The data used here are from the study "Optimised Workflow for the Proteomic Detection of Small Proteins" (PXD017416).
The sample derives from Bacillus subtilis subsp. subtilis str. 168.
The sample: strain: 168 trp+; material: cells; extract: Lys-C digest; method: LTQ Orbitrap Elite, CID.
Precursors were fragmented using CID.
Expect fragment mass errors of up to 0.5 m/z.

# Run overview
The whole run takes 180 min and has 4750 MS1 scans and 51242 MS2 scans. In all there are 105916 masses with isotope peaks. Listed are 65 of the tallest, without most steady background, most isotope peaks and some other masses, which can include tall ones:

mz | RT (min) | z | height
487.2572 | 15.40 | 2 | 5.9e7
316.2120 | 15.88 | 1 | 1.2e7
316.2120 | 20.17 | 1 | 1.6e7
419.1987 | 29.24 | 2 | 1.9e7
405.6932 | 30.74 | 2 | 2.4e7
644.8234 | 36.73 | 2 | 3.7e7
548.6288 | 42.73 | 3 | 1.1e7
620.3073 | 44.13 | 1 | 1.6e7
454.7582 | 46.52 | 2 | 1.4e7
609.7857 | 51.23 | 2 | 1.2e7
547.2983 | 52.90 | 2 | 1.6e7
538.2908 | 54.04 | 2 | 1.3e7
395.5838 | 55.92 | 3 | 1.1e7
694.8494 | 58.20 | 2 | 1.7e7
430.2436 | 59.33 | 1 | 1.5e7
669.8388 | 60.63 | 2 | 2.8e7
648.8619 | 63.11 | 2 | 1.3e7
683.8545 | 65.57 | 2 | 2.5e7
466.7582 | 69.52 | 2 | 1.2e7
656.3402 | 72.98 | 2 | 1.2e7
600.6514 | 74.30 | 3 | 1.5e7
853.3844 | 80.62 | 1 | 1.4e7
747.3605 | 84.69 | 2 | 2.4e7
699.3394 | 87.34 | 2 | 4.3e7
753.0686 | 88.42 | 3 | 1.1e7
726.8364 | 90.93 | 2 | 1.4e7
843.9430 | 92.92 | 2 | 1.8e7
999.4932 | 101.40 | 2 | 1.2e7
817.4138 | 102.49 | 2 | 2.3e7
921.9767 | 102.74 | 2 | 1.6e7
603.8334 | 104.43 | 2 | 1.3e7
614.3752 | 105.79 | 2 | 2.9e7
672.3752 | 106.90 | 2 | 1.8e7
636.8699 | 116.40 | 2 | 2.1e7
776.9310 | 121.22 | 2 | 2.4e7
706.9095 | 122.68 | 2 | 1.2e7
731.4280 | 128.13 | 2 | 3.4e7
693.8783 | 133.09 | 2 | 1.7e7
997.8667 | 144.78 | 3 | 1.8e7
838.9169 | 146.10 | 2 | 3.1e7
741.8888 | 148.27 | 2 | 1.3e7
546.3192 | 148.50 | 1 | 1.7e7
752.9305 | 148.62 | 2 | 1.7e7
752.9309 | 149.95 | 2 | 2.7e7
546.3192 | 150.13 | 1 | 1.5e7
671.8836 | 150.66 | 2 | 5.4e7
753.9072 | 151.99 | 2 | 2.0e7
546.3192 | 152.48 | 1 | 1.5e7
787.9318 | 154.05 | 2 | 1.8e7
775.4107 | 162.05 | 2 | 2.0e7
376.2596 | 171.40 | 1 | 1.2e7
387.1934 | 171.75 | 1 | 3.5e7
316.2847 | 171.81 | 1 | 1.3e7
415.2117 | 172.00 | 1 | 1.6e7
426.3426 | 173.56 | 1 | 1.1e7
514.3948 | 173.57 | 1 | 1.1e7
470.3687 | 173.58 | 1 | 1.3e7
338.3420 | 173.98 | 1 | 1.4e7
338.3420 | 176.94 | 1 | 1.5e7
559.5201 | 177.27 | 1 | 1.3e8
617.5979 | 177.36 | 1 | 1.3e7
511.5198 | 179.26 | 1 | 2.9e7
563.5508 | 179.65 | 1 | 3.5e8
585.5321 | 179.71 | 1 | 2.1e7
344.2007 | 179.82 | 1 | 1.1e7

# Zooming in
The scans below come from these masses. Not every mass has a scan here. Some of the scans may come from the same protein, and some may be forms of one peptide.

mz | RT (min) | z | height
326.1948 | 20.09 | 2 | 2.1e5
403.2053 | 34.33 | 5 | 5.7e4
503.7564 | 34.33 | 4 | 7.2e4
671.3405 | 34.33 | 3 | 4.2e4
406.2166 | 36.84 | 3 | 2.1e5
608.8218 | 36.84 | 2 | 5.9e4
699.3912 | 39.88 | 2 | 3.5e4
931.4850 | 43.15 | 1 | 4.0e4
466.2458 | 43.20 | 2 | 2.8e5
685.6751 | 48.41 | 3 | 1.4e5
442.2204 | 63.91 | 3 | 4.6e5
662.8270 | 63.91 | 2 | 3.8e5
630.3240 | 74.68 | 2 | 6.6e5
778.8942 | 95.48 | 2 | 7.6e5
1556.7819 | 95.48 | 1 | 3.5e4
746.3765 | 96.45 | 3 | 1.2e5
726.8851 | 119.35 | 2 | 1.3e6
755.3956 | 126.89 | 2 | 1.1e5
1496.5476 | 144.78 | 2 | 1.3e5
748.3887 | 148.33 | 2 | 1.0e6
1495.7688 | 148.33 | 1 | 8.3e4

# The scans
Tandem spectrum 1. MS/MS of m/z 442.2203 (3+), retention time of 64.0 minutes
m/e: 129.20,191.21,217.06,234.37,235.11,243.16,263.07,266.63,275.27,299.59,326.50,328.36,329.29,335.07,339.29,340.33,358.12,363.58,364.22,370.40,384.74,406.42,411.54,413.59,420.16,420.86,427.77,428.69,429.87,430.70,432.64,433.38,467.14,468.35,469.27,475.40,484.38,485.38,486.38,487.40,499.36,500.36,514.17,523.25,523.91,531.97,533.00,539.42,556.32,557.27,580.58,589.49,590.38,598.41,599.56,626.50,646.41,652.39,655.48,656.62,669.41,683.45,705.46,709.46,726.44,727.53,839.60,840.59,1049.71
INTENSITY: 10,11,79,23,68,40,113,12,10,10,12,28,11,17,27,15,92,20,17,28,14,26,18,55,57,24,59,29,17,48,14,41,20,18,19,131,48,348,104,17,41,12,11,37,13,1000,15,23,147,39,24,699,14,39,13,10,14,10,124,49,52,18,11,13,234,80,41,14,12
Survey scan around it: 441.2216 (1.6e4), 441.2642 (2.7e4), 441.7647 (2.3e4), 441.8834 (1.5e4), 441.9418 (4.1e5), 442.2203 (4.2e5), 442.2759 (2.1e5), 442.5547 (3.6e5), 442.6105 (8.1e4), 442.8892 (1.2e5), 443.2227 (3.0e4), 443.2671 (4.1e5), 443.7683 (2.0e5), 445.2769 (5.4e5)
Peak annotations: 358.12 y_3 | 531.97 y_8^2 | 589.49 y_9^2 | 263.07 b_2 | 420.16 b_6^2 | 484.38 b_7^2 | 243.16 y_2-H2O | 235.11 a_2 | 475.40 y_7^2 or b_7-H2O^2
Candidate: FDIRFC(cam)QPNK
How sure: very strong, 99%
Competing matches: none found

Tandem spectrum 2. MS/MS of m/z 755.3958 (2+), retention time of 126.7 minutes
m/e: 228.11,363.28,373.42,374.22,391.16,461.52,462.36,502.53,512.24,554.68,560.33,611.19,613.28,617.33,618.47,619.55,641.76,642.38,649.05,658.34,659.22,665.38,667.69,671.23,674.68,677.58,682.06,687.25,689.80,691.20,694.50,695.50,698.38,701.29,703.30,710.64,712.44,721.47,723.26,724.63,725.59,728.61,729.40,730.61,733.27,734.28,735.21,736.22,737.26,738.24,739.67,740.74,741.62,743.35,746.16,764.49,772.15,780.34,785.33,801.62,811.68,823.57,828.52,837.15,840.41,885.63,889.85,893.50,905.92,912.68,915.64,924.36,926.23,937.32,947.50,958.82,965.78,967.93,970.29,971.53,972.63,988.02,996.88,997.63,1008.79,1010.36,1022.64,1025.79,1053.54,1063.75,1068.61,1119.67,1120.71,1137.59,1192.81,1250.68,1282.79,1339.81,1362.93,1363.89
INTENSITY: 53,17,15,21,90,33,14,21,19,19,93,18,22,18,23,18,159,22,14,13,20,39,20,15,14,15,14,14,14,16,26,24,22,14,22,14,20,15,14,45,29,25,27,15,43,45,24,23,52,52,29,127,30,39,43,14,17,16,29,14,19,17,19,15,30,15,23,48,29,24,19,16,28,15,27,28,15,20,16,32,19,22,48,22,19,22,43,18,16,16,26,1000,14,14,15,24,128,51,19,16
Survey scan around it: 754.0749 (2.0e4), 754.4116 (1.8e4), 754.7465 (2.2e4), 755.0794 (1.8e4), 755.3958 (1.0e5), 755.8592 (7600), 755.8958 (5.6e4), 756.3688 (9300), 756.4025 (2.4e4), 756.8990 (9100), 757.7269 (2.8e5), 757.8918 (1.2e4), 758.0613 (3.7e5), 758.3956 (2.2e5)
Peak annotations: 665.38 y_5 | 893.50 y_7 | 1022.64 y_8 | 1119.67 y_9 | 560.33 y_9^2 | 1282.79 y_10 | 641.76 y_10^2 | 1339.81 y_11 | 228.11 b_2 | 391.16 b_3 | 1250.68 b_10 | 1120.71 y_9 isotope
Candidate: (cam)-LGYPEEVYELLK
How sure: moderate, 70%
Competing matches: none found

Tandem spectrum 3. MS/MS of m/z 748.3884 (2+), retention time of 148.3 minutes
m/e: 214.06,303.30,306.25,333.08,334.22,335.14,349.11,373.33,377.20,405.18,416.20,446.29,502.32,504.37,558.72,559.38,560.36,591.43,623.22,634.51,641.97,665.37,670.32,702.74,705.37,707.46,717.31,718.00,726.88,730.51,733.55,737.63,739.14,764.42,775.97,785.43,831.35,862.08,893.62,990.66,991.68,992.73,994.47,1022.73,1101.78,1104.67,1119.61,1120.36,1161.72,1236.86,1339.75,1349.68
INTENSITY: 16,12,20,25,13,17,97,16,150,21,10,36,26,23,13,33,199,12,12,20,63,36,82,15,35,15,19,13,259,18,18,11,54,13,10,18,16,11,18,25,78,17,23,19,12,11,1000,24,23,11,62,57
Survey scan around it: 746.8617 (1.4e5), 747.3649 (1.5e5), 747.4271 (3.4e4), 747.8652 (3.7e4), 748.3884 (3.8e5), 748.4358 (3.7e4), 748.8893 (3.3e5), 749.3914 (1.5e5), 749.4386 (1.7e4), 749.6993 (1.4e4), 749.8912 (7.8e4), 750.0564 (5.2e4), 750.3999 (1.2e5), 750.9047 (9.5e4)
Peak annotations: 373.33 y_3 | 502.32 y_4 | 665.37 y_5 | 1119.61 y_9 | 560.36 y_9^2 | 641.97 y_10^2 | 1339.75 y_11 | 670.32 y_11^2 | 377.20 b_3 | 994.47 b_8 | 1349.68 b_11 | 349.11 a_3 | 446.29 a_4
Candidate: (carb)-LGYPEEVYELLK
How sure: strong, 85%
Competing matches: none found

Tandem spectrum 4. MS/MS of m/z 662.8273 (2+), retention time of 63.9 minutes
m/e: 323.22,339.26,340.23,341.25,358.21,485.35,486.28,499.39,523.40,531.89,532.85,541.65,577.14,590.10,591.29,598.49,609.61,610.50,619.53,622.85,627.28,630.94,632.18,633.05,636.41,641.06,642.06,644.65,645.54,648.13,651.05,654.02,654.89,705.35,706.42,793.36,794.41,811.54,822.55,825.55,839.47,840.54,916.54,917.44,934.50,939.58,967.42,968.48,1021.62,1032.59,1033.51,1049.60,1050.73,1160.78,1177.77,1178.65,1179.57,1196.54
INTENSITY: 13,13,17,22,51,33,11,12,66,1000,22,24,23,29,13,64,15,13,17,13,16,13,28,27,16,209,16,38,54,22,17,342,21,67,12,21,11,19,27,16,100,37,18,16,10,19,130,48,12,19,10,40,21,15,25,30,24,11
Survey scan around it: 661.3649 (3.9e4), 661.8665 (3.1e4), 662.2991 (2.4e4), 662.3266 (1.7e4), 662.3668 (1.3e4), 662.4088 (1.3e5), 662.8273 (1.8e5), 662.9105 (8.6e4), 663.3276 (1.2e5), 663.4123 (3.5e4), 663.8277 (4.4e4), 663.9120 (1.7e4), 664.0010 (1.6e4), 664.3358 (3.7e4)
Peak annotations: 793.36 y_6 | 531.89 y_8^2 | 1177.77 y_9 | 839.47 b_6 | 967.42 b_7 | 1178.65 b_9 | 341.25 y_3-NH3 | 822.55 b_6-NH3 | 654.02 prec-H2O^2 | 794.41 y_6 isotope | 840.54 b_6 isotope | 968.48 b_7 isotope | 1179.57 b_9 isotope
Candidate: FDIRFC(cam)QPNK
How sure: very strong, 99%
Competing matches: none found

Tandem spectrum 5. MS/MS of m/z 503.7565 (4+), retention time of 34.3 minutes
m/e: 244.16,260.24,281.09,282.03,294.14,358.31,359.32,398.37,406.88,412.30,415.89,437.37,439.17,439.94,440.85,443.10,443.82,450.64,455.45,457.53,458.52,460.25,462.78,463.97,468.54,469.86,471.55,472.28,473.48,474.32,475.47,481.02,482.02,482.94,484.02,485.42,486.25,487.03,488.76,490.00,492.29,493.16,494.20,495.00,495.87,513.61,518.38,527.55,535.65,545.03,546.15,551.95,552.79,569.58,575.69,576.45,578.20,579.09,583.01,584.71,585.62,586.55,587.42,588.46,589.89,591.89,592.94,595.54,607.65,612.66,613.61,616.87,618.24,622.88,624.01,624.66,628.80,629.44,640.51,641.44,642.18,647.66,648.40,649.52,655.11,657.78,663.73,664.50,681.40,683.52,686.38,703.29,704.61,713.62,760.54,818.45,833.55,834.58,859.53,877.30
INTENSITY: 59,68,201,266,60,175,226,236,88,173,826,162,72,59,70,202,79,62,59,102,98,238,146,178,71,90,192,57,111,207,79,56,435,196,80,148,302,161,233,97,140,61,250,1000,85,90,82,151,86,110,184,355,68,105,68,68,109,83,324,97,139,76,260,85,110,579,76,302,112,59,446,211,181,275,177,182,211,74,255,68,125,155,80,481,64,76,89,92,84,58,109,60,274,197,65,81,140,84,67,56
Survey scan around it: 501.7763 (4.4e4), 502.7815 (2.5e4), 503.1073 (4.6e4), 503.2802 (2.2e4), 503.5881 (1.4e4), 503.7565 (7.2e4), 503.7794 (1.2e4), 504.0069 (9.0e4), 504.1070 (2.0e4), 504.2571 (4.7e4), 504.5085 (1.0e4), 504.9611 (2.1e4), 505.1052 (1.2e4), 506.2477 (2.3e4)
Peak annotations: 260.24 y_2 | 359.32 y_3 | 474.32 y_4 | 587.42 y_5 | 415.89 y_7^2 | 545.03 y_9^2 | 595.54 y_10^2 | 629.44 b_6 | 686.38 b_7 | 462.78 b_9^2 | 527.55 b_10^2 | 591.89 b_11^2 | 649.52 b_12^2 | 713.62 b_13^2 | 551.95 b_15^3 | 583.01 b_11-H2O^2 | 475.47 y_4 isotope | 588.46 y_5 isotope
Candidate: AADRNTGHTEEDKLDVLK
How sure: very strong, 99%
Competing matches: none found

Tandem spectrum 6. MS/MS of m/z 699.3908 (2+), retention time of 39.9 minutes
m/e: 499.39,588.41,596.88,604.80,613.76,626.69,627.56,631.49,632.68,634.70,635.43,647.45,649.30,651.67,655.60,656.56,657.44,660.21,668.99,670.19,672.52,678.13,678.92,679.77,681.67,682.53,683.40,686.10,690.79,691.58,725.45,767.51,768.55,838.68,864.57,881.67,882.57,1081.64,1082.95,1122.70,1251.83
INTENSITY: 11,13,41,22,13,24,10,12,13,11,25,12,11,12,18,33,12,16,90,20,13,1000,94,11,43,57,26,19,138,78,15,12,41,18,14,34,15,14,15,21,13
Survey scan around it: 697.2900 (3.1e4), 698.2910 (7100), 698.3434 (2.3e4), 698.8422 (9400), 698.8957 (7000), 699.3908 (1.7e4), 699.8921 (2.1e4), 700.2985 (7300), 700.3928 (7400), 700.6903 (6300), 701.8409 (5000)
Peak annotations: 768.55 y_6 | 881.67 y_7 | 1122.70 b_10 | 626.69 b_11^2 | 690.79 prec-H2O^2 | 882.57 y_7 isotope
Candidate: STQTVIHK(carb)ALEK
How sure: very weak, 35%
Competing matches: none found

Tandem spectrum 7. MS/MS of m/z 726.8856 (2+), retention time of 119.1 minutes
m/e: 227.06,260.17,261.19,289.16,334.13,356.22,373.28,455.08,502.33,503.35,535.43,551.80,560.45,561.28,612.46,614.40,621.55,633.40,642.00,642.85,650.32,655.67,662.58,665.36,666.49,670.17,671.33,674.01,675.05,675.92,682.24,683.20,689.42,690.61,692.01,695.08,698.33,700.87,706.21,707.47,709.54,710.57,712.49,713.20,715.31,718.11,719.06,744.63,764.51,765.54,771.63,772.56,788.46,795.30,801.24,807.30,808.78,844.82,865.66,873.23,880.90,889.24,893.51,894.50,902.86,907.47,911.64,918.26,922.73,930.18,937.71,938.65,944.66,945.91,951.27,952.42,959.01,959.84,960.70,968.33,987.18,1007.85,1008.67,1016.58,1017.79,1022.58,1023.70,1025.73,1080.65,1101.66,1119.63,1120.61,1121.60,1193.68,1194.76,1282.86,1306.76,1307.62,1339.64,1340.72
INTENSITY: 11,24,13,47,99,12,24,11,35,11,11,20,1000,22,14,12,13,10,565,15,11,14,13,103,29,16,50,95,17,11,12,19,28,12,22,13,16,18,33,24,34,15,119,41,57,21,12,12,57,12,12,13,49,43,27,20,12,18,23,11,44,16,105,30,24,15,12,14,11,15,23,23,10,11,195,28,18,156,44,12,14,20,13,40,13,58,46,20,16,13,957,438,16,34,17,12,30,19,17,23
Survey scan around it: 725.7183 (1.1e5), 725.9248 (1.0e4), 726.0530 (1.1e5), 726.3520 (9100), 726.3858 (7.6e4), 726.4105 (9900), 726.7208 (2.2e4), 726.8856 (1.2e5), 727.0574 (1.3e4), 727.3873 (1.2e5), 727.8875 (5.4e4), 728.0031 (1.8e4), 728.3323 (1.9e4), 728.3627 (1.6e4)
Relative to scan 3, this peptide measures about 43.01 Da lighter. The peaks in common include that scan's y_3, y_4, y_5, y_9 and y_10^2. Moved by the same mass: that scan's b_3 to 334.13, b_11 to 1306.76.
Peak annotations: 260.17 y_2 | 373.28 y_3 | 502.33 y_4 | 665.36 y_5 | 764.51 y_6 | 893.51 y_7 | 1022.58 y_8 | 1119.63 y_9 | 642.00 y_10^2 | 334.13 b_3 | 689.42 b_6 | 788.46 b_7 | 1193.68 b_10 | 1306.76 b_11 | 671.33 b_6-H2O | 560.45 y_9^2 or b_5 | 718.11 prec-H2O^2 | 503.35 y_4 isotope | 666.49 y_5 isotope | 690.61 b_6 isotope | 765.54 y_6 isotope | 894.50 y_7 isotope | 1023.70 y_8 isotope | 1120.61 y_9 isotope | 1194.76 b_10 isotope | 1307.62 b_11 isotope
Candidate: LGYPEEVYELLK
How sure: very strong, 99%
Competing matches: none found

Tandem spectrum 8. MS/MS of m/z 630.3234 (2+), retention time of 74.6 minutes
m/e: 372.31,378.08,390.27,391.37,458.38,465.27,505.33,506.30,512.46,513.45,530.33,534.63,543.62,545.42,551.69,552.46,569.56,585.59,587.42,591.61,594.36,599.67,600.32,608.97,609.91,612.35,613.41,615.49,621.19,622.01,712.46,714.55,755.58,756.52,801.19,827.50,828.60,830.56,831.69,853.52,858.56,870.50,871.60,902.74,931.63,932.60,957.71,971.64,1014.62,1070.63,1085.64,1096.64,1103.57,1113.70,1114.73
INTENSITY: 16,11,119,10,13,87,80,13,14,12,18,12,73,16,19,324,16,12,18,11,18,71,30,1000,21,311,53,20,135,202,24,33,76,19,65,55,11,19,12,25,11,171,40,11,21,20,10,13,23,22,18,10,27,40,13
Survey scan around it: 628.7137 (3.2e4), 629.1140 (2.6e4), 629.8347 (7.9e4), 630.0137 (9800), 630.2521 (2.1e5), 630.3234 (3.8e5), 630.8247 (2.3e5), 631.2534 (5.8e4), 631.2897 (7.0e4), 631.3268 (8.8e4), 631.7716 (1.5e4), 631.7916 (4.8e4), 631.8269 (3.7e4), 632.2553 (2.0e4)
Peak annotations: 390.27 y_4 | 505.33 y_5 | 1103.57 y_10 | 552.46 y_10^2 | 755.58 b_6 | 870.50 b_7 | 1014.62 b_9 | 1113.70 b_10 | 853.52 b_7-NH3 | 621.19 prec-H2O^2 | 391.37 y_4 isotope | 506.30 y_5 isotope | 756.52 b_6 isotope | 871.60 b_7 isotope | 1114.73 b_10 isotope
Candidate: (carb)-IPVRMDDGSVK
How sure: strong, 85%
Competing matches: none found

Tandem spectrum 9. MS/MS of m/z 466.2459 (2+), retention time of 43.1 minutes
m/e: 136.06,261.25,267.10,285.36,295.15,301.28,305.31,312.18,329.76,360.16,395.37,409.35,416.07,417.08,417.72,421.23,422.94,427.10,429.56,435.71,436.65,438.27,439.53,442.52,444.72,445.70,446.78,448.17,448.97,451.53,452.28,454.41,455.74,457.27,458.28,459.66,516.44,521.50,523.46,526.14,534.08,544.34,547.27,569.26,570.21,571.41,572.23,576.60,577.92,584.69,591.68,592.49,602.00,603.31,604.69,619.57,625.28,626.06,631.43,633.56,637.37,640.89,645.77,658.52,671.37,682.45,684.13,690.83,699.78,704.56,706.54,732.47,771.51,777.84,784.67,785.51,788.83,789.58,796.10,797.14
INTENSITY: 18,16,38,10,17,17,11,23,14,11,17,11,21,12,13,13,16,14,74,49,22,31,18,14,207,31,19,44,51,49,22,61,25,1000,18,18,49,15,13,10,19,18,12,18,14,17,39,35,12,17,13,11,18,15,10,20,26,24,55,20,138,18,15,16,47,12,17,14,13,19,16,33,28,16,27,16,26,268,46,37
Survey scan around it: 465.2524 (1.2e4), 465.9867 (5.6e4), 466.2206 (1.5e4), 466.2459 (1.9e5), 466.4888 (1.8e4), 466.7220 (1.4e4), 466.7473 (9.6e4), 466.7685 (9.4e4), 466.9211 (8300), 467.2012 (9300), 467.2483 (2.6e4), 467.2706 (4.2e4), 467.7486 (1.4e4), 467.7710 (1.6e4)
Peak annotations: 516.44 y_5 | 631.43 y_6 | 732.47 y_7 | 789.58 y_8 | 572.23 b_6 | 671.37 b_7 | 771.51 y_8-H2O | 457.27 prec-H2O^2
Candidate: (carb)-VGTDGVVNK
How sure: strong, 85%
Competing matches: none found

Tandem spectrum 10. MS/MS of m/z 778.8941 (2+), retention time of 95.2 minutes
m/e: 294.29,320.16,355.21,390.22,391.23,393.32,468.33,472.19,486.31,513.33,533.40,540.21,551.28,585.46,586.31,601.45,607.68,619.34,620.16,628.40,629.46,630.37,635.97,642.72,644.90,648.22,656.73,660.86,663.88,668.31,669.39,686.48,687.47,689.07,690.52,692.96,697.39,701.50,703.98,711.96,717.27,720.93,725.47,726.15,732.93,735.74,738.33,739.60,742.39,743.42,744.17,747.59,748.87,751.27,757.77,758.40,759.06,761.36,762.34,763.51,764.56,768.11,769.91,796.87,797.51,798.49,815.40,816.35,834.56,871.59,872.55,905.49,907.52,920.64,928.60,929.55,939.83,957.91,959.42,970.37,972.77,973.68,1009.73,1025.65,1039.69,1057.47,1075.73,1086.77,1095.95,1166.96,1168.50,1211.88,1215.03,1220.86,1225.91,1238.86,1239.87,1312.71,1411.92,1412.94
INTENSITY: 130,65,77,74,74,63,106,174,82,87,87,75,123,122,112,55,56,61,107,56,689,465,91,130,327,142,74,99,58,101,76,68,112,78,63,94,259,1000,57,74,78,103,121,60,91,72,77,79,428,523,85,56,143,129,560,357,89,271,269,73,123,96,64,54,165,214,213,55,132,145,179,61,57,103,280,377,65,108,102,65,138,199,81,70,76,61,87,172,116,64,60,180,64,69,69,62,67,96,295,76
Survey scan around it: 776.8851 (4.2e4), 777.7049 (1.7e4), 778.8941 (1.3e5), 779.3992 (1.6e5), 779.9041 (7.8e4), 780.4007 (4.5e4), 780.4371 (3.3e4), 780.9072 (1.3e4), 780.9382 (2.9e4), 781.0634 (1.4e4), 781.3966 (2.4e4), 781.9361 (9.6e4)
Peak annotations: 390.22 y_3 | 629.46 y_6 | 742.39 y_7 | 871.59 y_8 | 972.77 y_9 | 692.96 y_13^2 | 472.19 b_4 | 585.46 b_5 | 686.48 b_6 | 815.40 b_7 | 928.60 b_8 | 1025.65 b_9 | 725.47 y_7-NH3 | 668.31 b_6-H2O | 797.51 b_7-H2O | 769.91 prec-H2O^2 | 816.35 b_7 isotope
Candidate: (carb)-EAVEITEIPAANEK
How sure: strong, 90%
Competing matches: none found

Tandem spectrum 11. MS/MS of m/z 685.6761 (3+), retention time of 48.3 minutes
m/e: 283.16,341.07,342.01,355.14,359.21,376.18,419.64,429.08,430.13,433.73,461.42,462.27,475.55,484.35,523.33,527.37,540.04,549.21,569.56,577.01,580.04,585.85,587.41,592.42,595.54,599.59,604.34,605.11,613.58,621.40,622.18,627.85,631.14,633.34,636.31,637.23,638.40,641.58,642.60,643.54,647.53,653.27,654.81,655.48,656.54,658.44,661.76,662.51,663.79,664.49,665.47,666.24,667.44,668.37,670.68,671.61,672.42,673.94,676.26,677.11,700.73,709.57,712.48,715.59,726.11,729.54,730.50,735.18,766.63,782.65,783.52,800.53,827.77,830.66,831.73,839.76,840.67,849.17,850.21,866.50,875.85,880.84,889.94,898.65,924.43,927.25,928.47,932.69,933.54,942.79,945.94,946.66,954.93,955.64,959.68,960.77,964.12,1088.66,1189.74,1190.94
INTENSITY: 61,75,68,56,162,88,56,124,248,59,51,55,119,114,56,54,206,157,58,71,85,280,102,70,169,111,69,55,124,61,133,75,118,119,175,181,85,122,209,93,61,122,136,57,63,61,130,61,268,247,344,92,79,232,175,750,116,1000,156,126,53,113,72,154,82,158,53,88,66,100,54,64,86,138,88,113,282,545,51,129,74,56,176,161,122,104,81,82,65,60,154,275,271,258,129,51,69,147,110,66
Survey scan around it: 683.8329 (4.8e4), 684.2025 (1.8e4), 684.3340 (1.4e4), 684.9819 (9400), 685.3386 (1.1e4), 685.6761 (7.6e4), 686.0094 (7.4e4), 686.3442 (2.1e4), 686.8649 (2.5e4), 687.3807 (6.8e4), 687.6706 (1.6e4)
Relative to scan 5, this peptide measures about 43.01 Da heavier. Shared peaks include scan 5's y_3, y_5 and y_10^2. Shifted by that mass, divided by the ion's charge: scan 5's b_9^2 to 484.35, b_11^2 to 613.58, b_12^2 to 670.68, b_13^2 to 735.18.
Peak annotations: 359.21 y_3 | 587.41 y_5 | 715.59 y_6 | 830.66 y_7 | 959.68 y_8 | 1088.66 y_9 | 1189.74 y_10 | 595.54 y_10^2 | 663.79 y_11^2 | 866.50 b_8 | 433.73 b_8^2 | 484.35 b_9^2 | 613.58 b_11^2 | 670.68 b_12^2 | 735.18 b_13^2 | 849.17 b_15^2 | 898.65 b_16^2 | 954.93 b_17^2 | 283.16 b_3-H2O | 831.73 y_7 isotope | 960.77 y_8 isotope
Candidate: (carb)-AADRNTGHTEEDKLDVLK
How sure: moderate, 80%
Competing matches: none found

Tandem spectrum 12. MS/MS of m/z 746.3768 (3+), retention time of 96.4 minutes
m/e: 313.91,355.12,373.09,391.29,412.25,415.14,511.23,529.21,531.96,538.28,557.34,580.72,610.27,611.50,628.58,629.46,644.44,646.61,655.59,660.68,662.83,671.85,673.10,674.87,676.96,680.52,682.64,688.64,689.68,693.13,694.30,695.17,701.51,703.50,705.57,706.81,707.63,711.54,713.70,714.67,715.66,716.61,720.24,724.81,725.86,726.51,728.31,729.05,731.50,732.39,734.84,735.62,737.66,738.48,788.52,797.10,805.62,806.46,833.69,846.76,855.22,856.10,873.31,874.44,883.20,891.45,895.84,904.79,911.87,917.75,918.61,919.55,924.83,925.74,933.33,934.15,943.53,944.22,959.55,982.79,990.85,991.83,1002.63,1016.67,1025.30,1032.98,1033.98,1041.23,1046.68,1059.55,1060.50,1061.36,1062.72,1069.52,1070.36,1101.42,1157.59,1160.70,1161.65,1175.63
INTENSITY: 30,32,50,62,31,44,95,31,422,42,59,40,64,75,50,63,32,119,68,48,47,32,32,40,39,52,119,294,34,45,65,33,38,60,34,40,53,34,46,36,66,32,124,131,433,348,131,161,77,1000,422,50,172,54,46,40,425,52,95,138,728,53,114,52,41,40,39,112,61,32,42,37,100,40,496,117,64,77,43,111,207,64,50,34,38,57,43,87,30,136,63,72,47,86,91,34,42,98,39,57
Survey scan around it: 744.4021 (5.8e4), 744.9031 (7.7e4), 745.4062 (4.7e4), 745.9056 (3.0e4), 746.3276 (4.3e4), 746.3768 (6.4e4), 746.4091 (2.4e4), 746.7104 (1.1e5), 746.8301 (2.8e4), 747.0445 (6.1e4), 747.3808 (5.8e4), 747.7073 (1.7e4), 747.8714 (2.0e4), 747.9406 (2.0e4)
Peak annotations: 805.62 y_12^2 | 855.22 y_13^2 | 904.79 y_14^2 | 933.33 y_15^2 | 990.85 y_16^2 | 1041.23 y_17^2 | 1069.52 y_18^2 | 373.09 b_4 | 529.21 b_6 | 1175.63 b_11 | 511.23 b_6-H2O
Candidate: VGTDGVVNK(carb)FDIRFC(cam)QPNK
How sure: moderate, 75%
Competing matches: none found

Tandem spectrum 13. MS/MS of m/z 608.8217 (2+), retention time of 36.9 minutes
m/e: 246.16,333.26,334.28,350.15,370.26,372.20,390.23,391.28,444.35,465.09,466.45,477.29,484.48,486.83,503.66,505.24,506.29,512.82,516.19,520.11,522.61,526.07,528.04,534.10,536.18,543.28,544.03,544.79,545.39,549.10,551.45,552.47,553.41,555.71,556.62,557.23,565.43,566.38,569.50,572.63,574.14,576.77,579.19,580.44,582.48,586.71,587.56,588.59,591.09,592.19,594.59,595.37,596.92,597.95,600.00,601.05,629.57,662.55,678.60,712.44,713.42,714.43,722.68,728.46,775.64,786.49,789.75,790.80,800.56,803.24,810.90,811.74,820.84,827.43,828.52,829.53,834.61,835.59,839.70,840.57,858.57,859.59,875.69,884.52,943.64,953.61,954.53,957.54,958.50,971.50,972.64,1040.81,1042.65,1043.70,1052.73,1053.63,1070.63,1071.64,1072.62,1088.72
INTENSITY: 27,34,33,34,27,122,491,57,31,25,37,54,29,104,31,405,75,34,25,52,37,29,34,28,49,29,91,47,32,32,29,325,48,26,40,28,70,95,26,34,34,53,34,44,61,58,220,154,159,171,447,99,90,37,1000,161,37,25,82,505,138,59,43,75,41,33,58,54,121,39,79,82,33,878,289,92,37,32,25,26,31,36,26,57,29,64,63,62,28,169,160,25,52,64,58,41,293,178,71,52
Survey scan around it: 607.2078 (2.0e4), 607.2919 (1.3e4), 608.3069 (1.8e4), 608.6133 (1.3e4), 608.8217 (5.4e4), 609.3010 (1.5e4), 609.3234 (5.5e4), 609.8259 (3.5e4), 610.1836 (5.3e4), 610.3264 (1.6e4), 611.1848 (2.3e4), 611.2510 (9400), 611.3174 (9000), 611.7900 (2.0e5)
Relative to scan 8, this peptide measures about 43.00 Da lighter. Recurring here: that scan's y_4, y_5 and y_10^2. Shifted by that mass: that scan's b_6 to 712.44, b_7 to 827.43, b_9 to 971.50, b_10 to 1070.63.
Peak annotations: 246.16 y_2 | 333.26 y_3 | 390.23 y_4 | 505.24 y_5 | 552.47 y_10^2 | 712.44 b_6 | 827.43 b_7 | 884.52 b_8 | 971.50 b_9 | 1070.63 b_10 | 372.20 y_4-H2O | 580.44 b_5-NH3 | 600.00 prec-H2O^2 | 391.28 y_4 isotope | 506.29 y_5 isotope | 713.42 b_6 isotope | 828.52 b_7 isotope | 1071.64 b_10 isotope
Candidate: IPVRMDDGSVK
How sure: very strong, 99%
Competing matches: none found

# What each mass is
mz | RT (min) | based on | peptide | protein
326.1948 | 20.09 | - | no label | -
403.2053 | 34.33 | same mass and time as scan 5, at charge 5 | AADRNTGHTEEDKLDVLK | gudB
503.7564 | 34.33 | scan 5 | AADRNTGHTEEDKLDVLK | gudB
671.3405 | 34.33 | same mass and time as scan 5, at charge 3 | AADRNTGHTEEDKLDVLK | gudB
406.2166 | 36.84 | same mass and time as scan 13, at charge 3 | IPVRMDDGSVK | gudB
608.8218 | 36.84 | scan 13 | IPVRMDDGSVK | gudB
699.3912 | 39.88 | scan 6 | STQTVIHK(carb)ALEK (only a guess) | gudB, if the peptide is right
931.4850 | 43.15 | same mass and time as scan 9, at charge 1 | (carb)-VGTDGVVNK | luxS
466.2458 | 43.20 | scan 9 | (carb)-VGTDGVVNK | luxS
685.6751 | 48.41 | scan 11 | (carb)-AADRNTGHTEEDKLDVLK (uncertain) | gudB, if the peptide is right
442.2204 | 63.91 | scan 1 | FDIRFC(cam)QPNK | luxS
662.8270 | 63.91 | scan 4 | FDIRFC(cam)QPNK | luxS
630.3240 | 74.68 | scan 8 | (carb)-IPVRMDDGSVK | gudB
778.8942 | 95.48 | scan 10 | (carb)-EAVEITEIPAANEK | luxS
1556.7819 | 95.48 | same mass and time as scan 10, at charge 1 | (carb)-EAVEITEIPAANEK | luxS
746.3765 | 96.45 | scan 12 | VGTDGVVNK(carb)FDIRFC(cam)QPNK (uncertain) | luxS, if the peptide is right
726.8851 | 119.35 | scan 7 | LGYPEEVYELLK | gudB
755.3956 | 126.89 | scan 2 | (cam)-LGYPEEVYELLK (uncertain) | gudB, if the peptide is right
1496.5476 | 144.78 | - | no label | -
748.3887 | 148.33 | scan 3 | (carb)-LGYPEEVYELLK | gudB
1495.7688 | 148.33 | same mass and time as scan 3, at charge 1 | (carb)-LGYPEEVYELLK | gudB

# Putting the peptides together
- Scans 1, 4, 9 and 10: 3 peptides of S-ribosylhomocysteine lyase (luxS, O34667). These scans cover residues 27-45 and 111-124 of its 157 residues. Scan 12 may belong here too.
- Scans 3, 5, 7, 8 and 13: 3 peptides of Cryptic catabolic NAD-specific glutamate dehydrogenase GudB (gudB, P50735). These scans cover residues 2-19, 32-43 and 53-63 of its 427 residues. Scans 2, 6 and 11 may belong here too.